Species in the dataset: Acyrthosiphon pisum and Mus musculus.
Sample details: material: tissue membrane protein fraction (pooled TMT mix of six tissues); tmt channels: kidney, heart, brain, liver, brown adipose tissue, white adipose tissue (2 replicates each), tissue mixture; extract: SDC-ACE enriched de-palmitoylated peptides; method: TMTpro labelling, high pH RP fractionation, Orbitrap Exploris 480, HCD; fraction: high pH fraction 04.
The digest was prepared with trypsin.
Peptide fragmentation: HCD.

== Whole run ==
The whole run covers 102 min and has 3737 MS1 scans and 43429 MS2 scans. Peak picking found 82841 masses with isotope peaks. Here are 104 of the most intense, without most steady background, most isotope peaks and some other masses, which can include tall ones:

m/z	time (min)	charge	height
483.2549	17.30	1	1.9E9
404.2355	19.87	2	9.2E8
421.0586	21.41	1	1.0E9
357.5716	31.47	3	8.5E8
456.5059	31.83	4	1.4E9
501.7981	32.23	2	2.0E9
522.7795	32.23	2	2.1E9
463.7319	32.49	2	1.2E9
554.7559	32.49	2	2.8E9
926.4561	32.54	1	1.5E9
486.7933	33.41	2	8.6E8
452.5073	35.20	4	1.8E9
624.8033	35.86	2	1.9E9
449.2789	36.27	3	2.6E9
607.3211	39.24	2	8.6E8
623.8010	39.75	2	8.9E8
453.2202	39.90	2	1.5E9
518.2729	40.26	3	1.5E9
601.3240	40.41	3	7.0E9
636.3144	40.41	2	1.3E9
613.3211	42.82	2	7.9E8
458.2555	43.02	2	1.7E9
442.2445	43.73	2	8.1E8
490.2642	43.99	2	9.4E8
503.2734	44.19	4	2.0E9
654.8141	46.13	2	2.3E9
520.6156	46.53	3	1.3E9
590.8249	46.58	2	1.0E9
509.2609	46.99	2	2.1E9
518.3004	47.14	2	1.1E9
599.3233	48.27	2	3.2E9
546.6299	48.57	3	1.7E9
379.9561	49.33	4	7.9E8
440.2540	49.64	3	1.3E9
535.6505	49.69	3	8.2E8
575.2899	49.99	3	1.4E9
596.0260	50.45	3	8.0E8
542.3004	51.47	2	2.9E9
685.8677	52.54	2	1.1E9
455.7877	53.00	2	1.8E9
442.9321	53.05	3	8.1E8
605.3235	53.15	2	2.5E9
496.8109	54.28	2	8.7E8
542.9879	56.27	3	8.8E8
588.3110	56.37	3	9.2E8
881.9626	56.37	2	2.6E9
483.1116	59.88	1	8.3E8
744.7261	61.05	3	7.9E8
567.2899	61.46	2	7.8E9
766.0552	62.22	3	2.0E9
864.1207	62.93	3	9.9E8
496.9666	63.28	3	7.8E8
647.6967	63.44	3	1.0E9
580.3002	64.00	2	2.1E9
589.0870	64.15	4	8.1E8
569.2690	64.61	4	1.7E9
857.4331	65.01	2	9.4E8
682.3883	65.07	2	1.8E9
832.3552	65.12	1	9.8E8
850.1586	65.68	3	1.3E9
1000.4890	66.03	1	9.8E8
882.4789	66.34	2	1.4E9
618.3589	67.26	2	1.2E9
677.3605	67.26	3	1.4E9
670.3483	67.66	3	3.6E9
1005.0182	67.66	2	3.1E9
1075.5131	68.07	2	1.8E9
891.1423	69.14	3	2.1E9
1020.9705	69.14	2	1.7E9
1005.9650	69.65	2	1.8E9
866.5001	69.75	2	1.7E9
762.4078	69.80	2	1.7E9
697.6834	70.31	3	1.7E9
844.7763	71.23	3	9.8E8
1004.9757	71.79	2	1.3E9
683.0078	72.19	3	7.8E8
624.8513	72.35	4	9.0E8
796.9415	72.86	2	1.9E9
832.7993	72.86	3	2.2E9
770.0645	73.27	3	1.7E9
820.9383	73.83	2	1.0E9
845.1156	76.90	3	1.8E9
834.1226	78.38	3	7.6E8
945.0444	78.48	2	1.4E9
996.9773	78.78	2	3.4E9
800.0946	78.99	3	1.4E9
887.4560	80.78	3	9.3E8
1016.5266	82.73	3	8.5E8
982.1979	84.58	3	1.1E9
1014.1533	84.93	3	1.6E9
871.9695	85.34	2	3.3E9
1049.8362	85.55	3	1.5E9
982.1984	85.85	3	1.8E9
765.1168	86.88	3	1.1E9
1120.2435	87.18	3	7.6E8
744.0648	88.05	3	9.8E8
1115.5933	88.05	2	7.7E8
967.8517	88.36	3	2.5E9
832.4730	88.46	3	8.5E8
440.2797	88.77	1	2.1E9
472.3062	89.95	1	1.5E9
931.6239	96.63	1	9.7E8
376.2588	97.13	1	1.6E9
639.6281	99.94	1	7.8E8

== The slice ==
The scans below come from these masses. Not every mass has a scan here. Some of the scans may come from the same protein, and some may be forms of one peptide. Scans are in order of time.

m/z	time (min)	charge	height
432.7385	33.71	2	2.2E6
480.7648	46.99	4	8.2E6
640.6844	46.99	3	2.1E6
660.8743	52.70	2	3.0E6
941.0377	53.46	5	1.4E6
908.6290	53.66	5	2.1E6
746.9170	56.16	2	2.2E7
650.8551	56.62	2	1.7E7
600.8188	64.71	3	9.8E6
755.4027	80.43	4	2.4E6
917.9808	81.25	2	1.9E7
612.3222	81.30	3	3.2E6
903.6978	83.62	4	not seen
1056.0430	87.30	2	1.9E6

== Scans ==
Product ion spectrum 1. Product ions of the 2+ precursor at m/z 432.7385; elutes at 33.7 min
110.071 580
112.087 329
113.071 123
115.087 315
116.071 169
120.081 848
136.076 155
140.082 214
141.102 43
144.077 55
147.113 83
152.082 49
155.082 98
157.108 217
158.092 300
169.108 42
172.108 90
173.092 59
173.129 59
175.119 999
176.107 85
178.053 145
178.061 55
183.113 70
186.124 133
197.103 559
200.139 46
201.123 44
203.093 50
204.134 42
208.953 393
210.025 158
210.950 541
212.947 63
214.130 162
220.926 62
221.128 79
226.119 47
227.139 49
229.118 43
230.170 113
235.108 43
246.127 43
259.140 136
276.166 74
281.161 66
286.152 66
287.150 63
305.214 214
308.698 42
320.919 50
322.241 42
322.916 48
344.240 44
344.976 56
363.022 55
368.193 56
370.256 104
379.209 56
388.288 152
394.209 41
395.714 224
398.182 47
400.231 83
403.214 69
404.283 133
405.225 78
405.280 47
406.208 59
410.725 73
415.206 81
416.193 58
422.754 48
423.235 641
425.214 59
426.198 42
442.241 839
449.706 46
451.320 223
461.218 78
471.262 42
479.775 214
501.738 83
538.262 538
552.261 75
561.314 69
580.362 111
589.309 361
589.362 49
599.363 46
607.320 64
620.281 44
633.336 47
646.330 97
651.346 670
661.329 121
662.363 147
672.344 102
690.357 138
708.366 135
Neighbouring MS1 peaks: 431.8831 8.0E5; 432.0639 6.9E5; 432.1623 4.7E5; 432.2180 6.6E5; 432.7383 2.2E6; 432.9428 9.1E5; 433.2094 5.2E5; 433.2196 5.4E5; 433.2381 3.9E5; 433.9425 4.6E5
Rank 1: GRLDFTR (confidence 0.98)
Annotation: R-17 immonium (112.09); F immonium (120.08); y1-18 (157.11); y1-17 (158.09); y1 (175.12); b2-17 (197.10); int LD-28 (201.12); b2 (214.13); int LD (229.12); y2-17 (259.14); y2 (276.17); b5-18(2+) (286.15); y6-17(2+) (395.71); y3-18 (405.23); y3-17 (406.21); y3 (423.24); b4-17 (425.21); b4 (442.24); y4 (538.26); a5 (561.31); b5 (589.31); y5-18 (633.34); y5 (651.35); a6 (662.36); b6-18 (672.34); b6 (690.36)

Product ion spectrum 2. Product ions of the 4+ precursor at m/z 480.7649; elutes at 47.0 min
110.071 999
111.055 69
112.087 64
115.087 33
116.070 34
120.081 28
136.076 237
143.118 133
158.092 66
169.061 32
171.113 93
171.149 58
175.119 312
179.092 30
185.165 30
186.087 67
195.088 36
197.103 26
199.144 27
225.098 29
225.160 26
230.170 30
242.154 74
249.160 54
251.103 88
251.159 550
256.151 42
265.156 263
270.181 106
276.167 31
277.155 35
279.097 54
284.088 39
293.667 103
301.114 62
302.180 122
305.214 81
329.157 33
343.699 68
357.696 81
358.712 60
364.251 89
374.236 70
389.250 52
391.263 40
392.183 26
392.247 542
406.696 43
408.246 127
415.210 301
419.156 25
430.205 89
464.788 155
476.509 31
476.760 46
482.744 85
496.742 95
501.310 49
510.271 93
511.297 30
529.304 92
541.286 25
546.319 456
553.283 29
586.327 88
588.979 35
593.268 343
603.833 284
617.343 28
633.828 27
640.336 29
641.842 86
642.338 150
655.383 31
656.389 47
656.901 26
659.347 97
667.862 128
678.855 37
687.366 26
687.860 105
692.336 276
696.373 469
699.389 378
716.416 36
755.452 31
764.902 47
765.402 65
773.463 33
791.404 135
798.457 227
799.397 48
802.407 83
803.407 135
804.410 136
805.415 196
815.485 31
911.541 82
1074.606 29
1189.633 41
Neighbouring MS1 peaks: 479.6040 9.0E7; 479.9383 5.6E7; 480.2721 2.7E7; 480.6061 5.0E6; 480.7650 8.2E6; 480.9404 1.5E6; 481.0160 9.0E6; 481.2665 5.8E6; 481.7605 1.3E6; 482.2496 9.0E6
Rank 1: [TMTpro]-SHGQDYLVGNRLTR (confidence 0.99)
Annotation: H immonium (110.07); R-17 immonium (112.09); Y immonium (136.08); y1-17 (158.09); y1 (175.12); int GQ (186.09); int HG (195.09); int YL-28 (249.16); int DY-28 (251.10); b2-18(2+) (256.15); b2(2+) (265.16); int LVG (270.18); y2 (276.17); int YL (277.16); int DY (279.10); b3(2+) (293.67); int GQD (301.11); intact tag (305.21); b4(2+) (357.70); y6(2+) (358.71); a1 (364.25); y3 (389.25); int DYL (392.18); b1 (392.25); b5-17(2+) (406.70); y7(2+) (408.25); b5(2+) (415.21); y8(2+) (464.79); precursor-17(4+) (476.51); precursor-17(4+) isotope (476.76); b6(2+) (496.74); a2 (501.31); y13(3+) (510.27); b2-18 (511.30); b2 (529.30); y9(2+) (546.32); b7(2+) (553.28); b3 (586.33); y10(2+) (603.83); y11-17(2+) (659.35); y11(2+) (667.86); y12-18(2+) (687.37); y12-17(2+) (687.86); y12(2+) (696.37); y6-17 (699.39); y6 (716.42); y13(2+) (764.90); y13(2+) isotope (765.40); y7-17 (798.46); y7 (815.49); y8-17 (911.54); y9-17 (1074.61); y10-17 (1189.63)

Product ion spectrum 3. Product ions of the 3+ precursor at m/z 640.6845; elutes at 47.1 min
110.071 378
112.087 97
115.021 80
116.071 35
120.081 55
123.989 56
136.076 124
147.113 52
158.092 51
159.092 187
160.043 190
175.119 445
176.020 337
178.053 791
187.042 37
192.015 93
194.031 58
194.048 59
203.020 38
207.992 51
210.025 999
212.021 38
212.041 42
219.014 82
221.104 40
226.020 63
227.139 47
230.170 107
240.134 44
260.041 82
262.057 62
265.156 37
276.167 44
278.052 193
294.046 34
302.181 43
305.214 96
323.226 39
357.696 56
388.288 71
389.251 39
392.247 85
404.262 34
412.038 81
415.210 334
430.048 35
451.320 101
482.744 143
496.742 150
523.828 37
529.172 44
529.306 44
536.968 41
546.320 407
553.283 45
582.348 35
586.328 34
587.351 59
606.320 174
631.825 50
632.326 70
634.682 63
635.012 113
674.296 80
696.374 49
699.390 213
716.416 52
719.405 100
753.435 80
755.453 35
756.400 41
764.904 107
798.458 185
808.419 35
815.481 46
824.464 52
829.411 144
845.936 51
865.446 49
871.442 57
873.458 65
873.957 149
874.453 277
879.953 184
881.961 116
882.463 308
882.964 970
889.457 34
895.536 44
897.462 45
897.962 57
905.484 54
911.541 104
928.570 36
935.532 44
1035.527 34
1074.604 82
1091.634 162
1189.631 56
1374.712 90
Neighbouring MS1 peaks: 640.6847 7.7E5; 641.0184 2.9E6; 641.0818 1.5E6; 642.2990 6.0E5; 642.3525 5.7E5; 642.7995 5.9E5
Same neutral mass as scan 2, at another charge and at about the same time. The peaks in common include scan 2's y1, y2, y3, y6, y7, y9(2+), y12(2+) and y13(2+).
Rank 1: [TMTpro]-SHGQDYLVGNRLTR (confidence 0.99)
Annotation: H immonium (110.07); R-17 immonium (112.09); Y immonium (136.08); y1-17 (158.09); y1 (175.12); b2(2+) (265.16); y2 (276.17); intact tag (305.21); b4(2+) (357.70); y3 (389.25); b1 (392.25); b5(2+) (415.21); b6(2+) (496.74); b2 (529.31); y9(2+) (546.32); b7(2+) (553.28); b3 (586.33); precursor-18(3+) (634.68); precursor-17(3+) (635.01); y12(2+) (696.37); y6-17 (699.39); y6 (716.42); y13(2+) (764.90); y7-17 (798.46); y7 (815.48); b5 (829.41); y8-17 (911.54); y8 (928.57); y9-17 (1074.60); y9 (1091.63); y10-17 (1189.63); y12-17 (1374.71)

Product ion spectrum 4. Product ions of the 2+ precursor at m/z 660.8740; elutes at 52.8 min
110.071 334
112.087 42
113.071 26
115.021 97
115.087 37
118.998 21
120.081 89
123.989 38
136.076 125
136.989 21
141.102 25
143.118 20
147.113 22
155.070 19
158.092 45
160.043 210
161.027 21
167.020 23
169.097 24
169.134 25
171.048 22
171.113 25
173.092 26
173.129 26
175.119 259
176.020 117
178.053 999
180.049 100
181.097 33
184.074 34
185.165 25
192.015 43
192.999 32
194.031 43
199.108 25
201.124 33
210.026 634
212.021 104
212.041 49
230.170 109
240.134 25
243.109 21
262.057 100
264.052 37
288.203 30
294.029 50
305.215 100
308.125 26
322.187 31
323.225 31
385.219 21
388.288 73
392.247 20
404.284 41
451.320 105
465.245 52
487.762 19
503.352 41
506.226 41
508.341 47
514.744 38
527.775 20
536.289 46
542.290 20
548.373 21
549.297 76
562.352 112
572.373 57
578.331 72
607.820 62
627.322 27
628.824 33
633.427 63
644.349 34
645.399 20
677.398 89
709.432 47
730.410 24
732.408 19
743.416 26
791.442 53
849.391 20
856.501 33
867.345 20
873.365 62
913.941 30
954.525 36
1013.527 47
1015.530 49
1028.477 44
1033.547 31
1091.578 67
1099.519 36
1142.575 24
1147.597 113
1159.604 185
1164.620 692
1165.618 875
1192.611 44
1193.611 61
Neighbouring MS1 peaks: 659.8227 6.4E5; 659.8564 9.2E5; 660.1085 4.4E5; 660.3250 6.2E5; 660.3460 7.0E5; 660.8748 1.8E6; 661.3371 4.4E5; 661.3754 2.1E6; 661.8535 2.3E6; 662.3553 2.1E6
Rank 1: [TMTpro]-C[Carbamidomethyl]LVNQNLR (confidence 0.75); or another sequence or form (confidence 0.25)
Annotation: R-17 immonium (112.09); y1-17 (158.09); y1 (175.12); y2 (288.20); intact tag (305.22); y3-17 (385.22); b1 (465.25); b2 (578.33); y5-17 (627.32); y5 (644.35); b3 (677.40); y6 (743.42); b4 (791.44); y7 (856.50); b6-18 (1015.53); b6 (1033.55)

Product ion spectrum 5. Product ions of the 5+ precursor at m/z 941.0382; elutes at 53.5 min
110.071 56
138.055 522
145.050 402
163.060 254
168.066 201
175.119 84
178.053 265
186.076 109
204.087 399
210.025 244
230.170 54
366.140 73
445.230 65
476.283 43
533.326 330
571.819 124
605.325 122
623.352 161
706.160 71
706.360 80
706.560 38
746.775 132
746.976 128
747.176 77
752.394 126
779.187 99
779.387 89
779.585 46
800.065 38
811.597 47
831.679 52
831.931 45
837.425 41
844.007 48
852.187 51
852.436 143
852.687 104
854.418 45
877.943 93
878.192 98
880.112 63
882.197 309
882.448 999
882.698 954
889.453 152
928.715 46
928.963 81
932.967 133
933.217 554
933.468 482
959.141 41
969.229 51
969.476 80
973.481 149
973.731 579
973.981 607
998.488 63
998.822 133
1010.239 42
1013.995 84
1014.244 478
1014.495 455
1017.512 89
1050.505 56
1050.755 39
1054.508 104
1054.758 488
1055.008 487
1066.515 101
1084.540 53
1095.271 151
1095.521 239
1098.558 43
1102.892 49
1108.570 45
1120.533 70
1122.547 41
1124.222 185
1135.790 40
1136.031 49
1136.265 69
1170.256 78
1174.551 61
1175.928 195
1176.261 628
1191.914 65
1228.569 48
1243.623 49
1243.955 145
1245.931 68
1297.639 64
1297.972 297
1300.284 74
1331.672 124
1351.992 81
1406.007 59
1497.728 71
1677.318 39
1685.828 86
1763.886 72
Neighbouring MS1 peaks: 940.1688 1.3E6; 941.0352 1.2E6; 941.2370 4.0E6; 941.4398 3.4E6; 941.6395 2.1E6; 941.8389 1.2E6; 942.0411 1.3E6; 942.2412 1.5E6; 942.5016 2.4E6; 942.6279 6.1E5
Rank 1: [TMTpro]-LDC[Carbamidomethyl]RHEN[Glycan:HexNAc2Hex6]NTK[TMTpro]DNSIQHEFSLTR (confidence 0.90)
Annotation: H immonium (110.07); HexNAc fragment oxonium (138.06); HexNAc-2H2O oxonium (168.07); y1 (175.12); HexNAc-H2O oxonium (186.08); HexNAc oxonium (204.09); HexHexNAc oxonium (366.14); y7(2+) (445.23); y4 (476.28); b2 (533.33); y5 (623.35); y6 (752.39); Y1(4+) (882.20); Y1(4+) isotope (882.45); Y1(4+) 2nd isotope (882.70); y7 (889.45); Y2(4+) (932.97); Y2(4+) isotope (933.22); Y2(4+) 2nd isotope (933.47); Y3(4+) (973.48); Y3(4+) isotope (973.73); Y3(4+) 2nd isotope (973.98); Y4(4+) (1014.00); y8 (1017.51); Y5(4+) (1054.51); Y5(4+) isotope (1054.76); Y5(4+) 2nd isotope (1055.01); Y1(3+) (1175.93); Y1(3+) isotope (1176.26); Y2(3+) (1243.62); Y2(3+) isotope (1243.96); Y3(3+) (1297.64); y11 (1331.67)

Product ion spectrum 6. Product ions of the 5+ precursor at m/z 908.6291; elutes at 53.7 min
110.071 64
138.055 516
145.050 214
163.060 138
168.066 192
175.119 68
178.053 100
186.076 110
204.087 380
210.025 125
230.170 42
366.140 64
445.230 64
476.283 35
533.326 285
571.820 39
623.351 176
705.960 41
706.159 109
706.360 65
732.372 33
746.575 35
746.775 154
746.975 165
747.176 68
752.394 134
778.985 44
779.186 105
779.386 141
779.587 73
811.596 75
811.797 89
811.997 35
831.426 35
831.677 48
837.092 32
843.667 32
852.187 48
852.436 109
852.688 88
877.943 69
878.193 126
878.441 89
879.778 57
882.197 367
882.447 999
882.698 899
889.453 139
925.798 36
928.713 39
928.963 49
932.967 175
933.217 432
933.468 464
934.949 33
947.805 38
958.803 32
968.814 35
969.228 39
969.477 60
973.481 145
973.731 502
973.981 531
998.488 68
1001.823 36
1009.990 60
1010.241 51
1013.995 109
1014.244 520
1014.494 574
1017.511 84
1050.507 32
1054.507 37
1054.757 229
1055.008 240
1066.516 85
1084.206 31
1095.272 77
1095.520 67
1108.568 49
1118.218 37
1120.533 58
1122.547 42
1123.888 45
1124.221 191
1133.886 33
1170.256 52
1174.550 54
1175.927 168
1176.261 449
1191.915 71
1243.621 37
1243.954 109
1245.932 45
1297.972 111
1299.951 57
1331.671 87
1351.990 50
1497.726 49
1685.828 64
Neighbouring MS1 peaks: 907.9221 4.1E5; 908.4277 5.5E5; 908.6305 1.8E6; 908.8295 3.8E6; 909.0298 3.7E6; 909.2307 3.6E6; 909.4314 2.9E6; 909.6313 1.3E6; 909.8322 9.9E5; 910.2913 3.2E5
Rank 1: [TMTpro]-LDC[Carbamidomethyl]RHEN[Glycan:HexNAc2Hex5]NTK[TMTpro]DNSIQHEFSLTR (confidence 0.90)
Annotation: H immonium (110.07); HexNAc fragment oxonium (138.06); HexNAc-2H2O oxonium (168.07); y1 (175.12); HexNAc-H2O oxonium (186.08); HexNAc oxonium (204.09); HexHexNAc oxonium (366.14); y7(2+) (445.23); y4 (476.28); b2 (533.33); y5 (623.35); Y1(5+) (705.96); Y1(5+) isotope (706.16); Y1(5+) 2nd isotope (706.36); Y2(5+) (746.58); y6 (752.39); Y3(5+) (778.99); Y3(5+) isotope (779.19); Y3(5+) 2nd isotope (779.39); Y3(5+) 3rd isotope (779.59); Y0(4+) (831.43); Y0(4+) isotope (831.68); Y1(4+) (882.20); Y1(4+) isotope (882.45); Y1(4+) 2nd isotope (882.70); y7 (889.45); Y2(4+) (932.97); Y2(4+) isotope (933.22); Y2(4+) 2nd isotope (933.47); Y3(4+) (973.48); Y3(4+) isotope (973.73); Y3(4+) 2nd isotope (973.98); Y4(4+) (1014.00); y8 (1017.51); Y5(4+) (1054.51); Y1(3+) (1175.93); Y1(3+) isotope (1176.26); Y2(3+) (1243.62); Y2(3+) isotope (1243.95); y11 (1331.67)

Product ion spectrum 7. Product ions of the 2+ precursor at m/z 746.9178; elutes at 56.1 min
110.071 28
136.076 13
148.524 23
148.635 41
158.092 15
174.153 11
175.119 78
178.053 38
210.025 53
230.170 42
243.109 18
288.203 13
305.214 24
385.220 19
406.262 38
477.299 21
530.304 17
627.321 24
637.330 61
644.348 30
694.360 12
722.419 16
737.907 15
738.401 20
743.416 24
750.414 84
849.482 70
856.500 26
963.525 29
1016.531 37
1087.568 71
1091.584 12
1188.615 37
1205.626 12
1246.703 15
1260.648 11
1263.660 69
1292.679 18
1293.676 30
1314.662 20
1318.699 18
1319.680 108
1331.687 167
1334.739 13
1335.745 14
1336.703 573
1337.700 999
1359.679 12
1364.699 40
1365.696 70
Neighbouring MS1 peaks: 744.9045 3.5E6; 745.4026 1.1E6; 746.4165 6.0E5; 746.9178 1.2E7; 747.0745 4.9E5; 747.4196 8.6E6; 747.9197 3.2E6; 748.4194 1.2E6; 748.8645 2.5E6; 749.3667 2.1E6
Rank 1: [TMTpro]-TAC[Carbamidomethyl]LVNQNLR (confidence 0.99)
Annotation: y1-17 (158.09); y1 (175.12); y2 (288.20); intact tag (305.21); y3-17 (385.22); b1 (406.26); b2 (477.30); y4 (530.30); y5-17 (627.32); b3 (637.33); y5 (644.35); a4 (722.42); precursor-18(2+) (737.91); precursor-17(2+) (738.40); y6 (743.42); b4 (750.41); b5 (849.48); y7 (856.50); b6 (963.53); y8 (1016.53); y9 (1087.57); b7 (1091.58); b8 (1205.63); b9 (1318.70)

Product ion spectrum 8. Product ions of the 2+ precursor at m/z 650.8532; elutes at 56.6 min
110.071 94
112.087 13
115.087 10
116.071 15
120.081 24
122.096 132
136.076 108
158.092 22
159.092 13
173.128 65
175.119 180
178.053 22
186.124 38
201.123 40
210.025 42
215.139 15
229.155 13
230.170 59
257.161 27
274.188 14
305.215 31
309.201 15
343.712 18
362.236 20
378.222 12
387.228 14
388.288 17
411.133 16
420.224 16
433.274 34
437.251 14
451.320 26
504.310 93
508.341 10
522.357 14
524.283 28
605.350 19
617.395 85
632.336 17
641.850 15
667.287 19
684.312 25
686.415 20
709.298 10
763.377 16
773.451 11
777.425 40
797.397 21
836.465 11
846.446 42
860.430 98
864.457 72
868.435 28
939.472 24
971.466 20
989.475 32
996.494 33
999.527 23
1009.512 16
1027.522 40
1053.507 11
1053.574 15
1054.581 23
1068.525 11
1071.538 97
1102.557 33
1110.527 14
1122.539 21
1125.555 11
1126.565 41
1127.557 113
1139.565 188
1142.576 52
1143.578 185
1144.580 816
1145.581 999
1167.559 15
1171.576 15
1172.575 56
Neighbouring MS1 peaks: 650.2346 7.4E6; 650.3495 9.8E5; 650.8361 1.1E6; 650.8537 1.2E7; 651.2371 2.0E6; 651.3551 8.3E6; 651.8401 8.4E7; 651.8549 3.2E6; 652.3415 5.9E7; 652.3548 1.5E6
Rank 1: [TMTpro]-GAAIC[Carbamidomethyl]SYVR (confidence 0.99)
Annotation: R-17 immonium (112.09); Y immonium (136.08); y1-17 (158.09); y1 (175.12); y2-17 (257.16); y2 (274.19); intact tag (305.22); b1 (362.24); int C[Carbamidomethyl]SY (411.13); y3-17 (420.22); b2 (433.27); y3 (437.25); b3 (504.31); y4 (524.28); b4 (617.40); precursor-18(2+) (641.85); y5-17 (667.29); y5 (684.31); b5 (777.43); y6 (797.40); a6 (836.47); b6-18 (846.45); b6 (864.46); y7 (868.44); y8 (939.47); a7 (999.53); b7-18 (1009.51); b7 (1027.52)

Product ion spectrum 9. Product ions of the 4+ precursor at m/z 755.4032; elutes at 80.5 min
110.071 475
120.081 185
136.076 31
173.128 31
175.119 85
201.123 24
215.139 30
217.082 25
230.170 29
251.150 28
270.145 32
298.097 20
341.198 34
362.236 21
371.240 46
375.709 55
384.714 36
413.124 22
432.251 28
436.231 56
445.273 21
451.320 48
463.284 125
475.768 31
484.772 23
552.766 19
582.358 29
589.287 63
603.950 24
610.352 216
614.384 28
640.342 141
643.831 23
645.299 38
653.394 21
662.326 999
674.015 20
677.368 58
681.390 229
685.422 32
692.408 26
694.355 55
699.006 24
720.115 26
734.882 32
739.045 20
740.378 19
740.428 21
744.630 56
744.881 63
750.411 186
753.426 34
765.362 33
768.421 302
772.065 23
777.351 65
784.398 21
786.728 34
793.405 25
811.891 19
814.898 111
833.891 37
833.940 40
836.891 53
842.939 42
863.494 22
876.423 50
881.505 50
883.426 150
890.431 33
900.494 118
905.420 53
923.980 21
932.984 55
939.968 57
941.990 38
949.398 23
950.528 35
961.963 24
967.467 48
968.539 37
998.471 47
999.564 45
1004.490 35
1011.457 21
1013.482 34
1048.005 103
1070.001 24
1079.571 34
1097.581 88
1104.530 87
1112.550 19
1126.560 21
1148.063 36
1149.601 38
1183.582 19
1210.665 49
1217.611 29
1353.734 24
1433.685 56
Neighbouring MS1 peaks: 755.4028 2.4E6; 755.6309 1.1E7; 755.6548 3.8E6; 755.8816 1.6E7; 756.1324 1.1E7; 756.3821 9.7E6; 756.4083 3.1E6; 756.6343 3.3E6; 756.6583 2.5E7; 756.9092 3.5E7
Rank 1: [TMTpro]-LESLESADHTPTVPTHVFIPGDVPR (confidence 0.99)
Annotation: H immonium (110.07); F immonium (120.08); y1 (175.12); y3 (371.24); y6 (640.34); b9(2+) (643.83); b16(3+) (674.02); b10(2+) (694.36); y7 (753.43); b12-18(2+) (784.40); b12(2+) (793.41); b13-18(2+) (833.94); b13(2+) (842.94); y8 (900.49); b15-18(2+) (932.98); b15(2+) (941.99); y9 (999.56); b8 (1149.60)

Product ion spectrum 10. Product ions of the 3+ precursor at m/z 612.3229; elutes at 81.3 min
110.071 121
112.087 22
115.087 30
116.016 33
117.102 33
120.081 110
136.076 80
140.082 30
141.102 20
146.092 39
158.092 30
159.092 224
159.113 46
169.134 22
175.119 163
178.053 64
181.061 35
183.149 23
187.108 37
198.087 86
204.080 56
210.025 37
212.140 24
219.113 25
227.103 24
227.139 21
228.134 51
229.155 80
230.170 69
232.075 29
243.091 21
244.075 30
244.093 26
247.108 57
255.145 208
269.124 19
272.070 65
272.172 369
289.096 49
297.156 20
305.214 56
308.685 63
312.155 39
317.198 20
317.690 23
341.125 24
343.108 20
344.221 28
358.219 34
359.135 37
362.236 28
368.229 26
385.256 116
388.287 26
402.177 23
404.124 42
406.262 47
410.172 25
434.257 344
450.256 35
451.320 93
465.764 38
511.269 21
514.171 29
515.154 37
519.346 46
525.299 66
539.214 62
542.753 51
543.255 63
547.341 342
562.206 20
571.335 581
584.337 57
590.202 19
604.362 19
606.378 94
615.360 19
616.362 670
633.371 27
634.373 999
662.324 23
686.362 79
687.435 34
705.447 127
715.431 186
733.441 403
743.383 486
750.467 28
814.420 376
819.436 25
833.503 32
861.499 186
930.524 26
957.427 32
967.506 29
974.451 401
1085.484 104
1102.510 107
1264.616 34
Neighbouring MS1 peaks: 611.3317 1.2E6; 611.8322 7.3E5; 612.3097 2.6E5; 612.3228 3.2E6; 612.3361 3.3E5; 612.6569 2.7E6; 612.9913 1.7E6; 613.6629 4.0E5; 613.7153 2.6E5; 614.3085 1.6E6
Rank 1: [TMTpro]-ELSVQC[Carbamidomethyl]AGDWLPR (confidence 0.99)
Annotation: R-17 immonium (112.09); y1-17 (158.09); W immonium (159.09); int SV-28 (159.11); y1 (175.12); int SV (187.11); int C[Carbamidomethyl]A-28 (204.08); int VQ (228.13); int C[Carbamidomethyl]A (232.08); int AGD (244.09); y2-17 (255.15); y2 (272.17); int QC[Carbamidomethyl] (289.10); intact tag (305.21); int GDW (359.14); y3-17 (368.23); y3 (385.26); int C[Carbamidomethyl]AGD (404.12); a1 (406.26); b1 (434.26); a2 (519.35); y9-18(2+) (542.75); y9-18(2+) isotope (543.26); b2 (547.34); y4 (571.34); a3 (606.38); b3-18 (616.36); b3 (634.37); y5 (686.36); a4 (705.45); b4-18 (715.43); b4 (733.44); y6 (743.38); y7 (814.42); a5 (833.50); b5 (861.50); y8-17 (957.43); y8 (974.45); y9-17 (1085.48); y9 (1102.51); b9 (1264.62)

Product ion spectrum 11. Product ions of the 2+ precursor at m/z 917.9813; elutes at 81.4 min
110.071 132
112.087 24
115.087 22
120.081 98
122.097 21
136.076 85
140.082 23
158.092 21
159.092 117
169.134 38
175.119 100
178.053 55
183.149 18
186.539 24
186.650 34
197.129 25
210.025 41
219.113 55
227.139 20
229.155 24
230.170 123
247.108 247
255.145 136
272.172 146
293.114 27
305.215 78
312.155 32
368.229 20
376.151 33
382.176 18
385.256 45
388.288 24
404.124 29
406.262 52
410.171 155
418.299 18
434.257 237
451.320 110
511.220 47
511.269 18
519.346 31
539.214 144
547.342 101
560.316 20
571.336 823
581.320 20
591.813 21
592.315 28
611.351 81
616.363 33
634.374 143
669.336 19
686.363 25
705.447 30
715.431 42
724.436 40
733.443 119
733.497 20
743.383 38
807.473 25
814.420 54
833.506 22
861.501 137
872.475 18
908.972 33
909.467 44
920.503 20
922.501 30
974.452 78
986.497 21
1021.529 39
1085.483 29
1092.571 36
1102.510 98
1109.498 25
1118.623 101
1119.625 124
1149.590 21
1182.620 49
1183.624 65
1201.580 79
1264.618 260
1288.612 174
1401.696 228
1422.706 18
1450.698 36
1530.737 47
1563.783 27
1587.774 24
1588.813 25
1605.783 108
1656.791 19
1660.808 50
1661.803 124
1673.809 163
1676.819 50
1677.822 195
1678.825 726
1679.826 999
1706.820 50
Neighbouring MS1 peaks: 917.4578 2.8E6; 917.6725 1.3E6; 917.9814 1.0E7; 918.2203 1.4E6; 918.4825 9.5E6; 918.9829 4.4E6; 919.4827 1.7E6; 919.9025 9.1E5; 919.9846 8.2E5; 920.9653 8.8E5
The same neutral mass as scan 10, in a different charge state and at about the same time. Recurring here: scan 10's y2, y3, y4, y5, y6, y7, y8 and y9.
Rank 1: [TMTpro]-ELSVQC[Carbamidomethyl]AGDWLPR (confidence 0.99)
Annotation: R-17 immonium (112.09); y1-17 (158.09); W immonium (159.09); y1 (175.12); y2-17 (255.15); y2 (272.17); intact tag (305.22); y3-17 (368.23); y3 (385.26); int C[Carbamidomethyl]AGD (404.12); a1 (406.26); b1 (434.26); a2 (519.35); b2 (547.34); y4 (571.34); b3-18 (616.36); b3 (634.37); y5-17 (669.34); y5 (686.36); a4 (705.45); b4-18 (715.43); b4 (733.44); y6 (743.38); y7 (814.42); a5 (833.51); b5 (861.50); precursor-18(2+) (908.97); precursor-17(2+) (909.47); y8 (974.45); b6 (1021.53); y9-17 (1085.48); b7 (1092.57); y9 (1102.51); b8 (1149.59); y10 (1201.58); b9 (1264.62); y11 (1288.61); y12 (1401.70); a10 (1422.71); b10 (1450.70); b11 (1563.78)

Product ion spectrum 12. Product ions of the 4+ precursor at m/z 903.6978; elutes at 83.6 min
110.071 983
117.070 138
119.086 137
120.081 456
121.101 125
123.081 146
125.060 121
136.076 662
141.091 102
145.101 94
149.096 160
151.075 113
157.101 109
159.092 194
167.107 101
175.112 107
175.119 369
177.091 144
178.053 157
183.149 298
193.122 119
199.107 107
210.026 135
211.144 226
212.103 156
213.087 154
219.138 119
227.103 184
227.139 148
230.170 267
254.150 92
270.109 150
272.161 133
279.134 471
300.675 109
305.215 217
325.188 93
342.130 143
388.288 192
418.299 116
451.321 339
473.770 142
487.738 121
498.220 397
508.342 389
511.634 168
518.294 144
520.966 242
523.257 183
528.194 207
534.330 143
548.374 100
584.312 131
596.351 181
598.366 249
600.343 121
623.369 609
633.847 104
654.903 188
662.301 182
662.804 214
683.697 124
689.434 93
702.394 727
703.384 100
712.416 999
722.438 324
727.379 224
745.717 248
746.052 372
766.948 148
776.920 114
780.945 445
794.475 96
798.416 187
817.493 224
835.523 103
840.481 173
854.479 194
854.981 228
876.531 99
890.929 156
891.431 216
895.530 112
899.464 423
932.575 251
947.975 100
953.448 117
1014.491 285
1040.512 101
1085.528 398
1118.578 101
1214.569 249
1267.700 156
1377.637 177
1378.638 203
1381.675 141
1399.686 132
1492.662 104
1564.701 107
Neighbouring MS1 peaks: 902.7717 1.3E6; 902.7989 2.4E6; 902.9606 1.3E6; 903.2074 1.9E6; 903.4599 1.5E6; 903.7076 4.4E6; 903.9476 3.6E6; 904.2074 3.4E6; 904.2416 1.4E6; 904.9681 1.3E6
Rank 1: [TMTpro]-GLC[Carbamidomethyl]K[TMTpro]QIDHFPEDADYEADTAEYFLR (confidence 0.98)
Annotation: H immonium (110.07); F immonium (120.08); Y immonium (136.08); y1 (175.12); intact tag (305.22); int PED (342.13); b8(3+) (520.97); int PEDAD (528.19); b4(2+) (534.33); b5(2+) (598.37); b6(2+) (654.90); b12(3+) (683.70); b7(2+) (712.42); y5 (727.38); b14(3+) (745.72); b14(3+) isotope (746.05); b8(2+) (780.95); y6 (798.42); b9(2+) (854.48); b9(2+) isotope (854.98); y7 (899.46); y8 (1014.49); y9 (1085.53); y10 (1214.57); y11 (1377.64); y11 isotope (1378.64); y12 (1492.66)

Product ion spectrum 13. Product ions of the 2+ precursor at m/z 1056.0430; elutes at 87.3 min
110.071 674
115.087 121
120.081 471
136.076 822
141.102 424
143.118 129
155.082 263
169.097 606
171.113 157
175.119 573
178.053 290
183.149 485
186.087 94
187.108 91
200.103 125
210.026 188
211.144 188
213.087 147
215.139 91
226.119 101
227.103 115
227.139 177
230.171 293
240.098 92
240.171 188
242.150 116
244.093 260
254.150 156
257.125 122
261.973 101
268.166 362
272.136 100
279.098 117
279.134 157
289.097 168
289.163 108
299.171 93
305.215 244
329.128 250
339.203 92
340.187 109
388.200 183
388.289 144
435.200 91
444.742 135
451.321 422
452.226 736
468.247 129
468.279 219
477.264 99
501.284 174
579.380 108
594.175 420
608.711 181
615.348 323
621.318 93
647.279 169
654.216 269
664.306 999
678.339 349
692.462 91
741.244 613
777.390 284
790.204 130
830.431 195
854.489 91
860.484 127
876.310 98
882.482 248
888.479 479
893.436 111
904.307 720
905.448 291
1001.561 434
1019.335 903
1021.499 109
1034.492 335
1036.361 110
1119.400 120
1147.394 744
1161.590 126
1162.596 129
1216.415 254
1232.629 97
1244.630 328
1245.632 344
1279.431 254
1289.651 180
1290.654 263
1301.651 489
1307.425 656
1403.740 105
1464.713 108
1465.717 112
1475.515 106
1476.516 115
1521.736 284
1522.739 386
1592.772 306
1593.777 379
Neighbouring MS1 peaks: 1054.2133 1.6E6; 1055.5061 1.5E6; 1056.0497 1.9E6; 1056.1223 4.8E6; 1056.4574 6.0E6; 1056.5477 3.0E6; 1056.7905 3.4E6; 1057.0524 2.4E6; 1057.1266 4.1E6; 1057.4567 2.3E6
Rank 1: [TMTpro]-GDSGGPLLC[Carbamidomethyl]AGIAQGIASY (confidence 0.85); or another sequence or form (confidence 0.15)
Annotation: Y immonium (136.08); intact tag (305.22); b2 (477.26); b4 (621.32); b5 (678.34); a7 (860.48); b7 (888.48); b8 (1001.56); b9 (1161.59); b9 isotope (1162.60); b10 (1232.63); b11 (1289.65); b11 isotope (1290.65)

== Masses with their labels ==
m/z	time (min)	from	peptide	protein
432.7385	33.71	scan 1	GRLDFTR	Dhrs13
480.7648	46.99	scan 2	[TMTpro]-SHGQDYLVGNRLTR	Gsta1 (or a close relative)
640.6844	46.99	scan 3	[TMTpro]-SHGQDYLVGNRLTR	Gsta1 (or a close relative)
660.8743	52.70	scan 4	[TMTpro]-C[Carbamidomethyl]LVNQNLR (uncertain)	Thy1, if the peptide is right
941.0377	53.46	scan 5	[TMTpro]-LDC[Carbamidomethyl]RHEN[Glycan:HexNAc2Hex6]NTK[TMTpro]DNSIQHEFSLTR	Thy1
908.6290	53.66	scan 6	[TMTpro]-LDC[Carbamidomethyl]RHEN[Glycan:HexNAc2Hex5]NTK[TMTpro]DNSIQHEFSLTR	Thy1
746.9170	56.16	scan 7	[TMTpro]-TAC[Carbamidomethyl]LVNQNLR	Thy1
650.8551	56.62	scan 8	[TMTpro]-GAAIC[Carbamidomethyl]SYVR	Alg2
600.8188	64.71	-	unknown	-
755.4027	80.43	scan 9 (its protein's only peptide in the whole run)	[TMTpro]-LESLESADHTPTVPTHVFIPGDVPR	Spg11 (rests on one peptide)
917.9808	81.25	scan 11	[TMTpro]-ELSVQC[Carbamidomethyl]AGDWLPR	Alg2
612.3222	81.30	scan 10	[TMTpro]-ELSVQC[Carbamidomethyl]AGDWLPR	Alg2
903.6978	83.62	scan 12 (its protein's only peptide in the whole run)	[TMTpro]-GLC[Carbamidomethyl]K[TMTpro]QIDHFPEDADYEADTAEYFLR	Cacng2 (rests on one peptide)
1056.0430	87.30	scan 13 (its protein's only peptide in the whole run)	[TMTpro]-GDSGGPLLC[Carbamidomethyl]AGIAQGIASY	Cma1 (rests on one peptide)

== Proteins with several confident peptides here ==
- Scans 5, 6 and 7: 2 peptides of Thy-1 membrane glycoprotein (Thy1, P01831). These scans cover residues 26-57 of its 162 residues. Scan 4 may belong here too.
- Scans 8, 10 and 11: 2 peptides of Alpha-1,3/1,6-mannosyltransferase ALG2 (Alg2, Q9DBE8). These scans cover residues 65-77 and 85-93 of its 415 residues.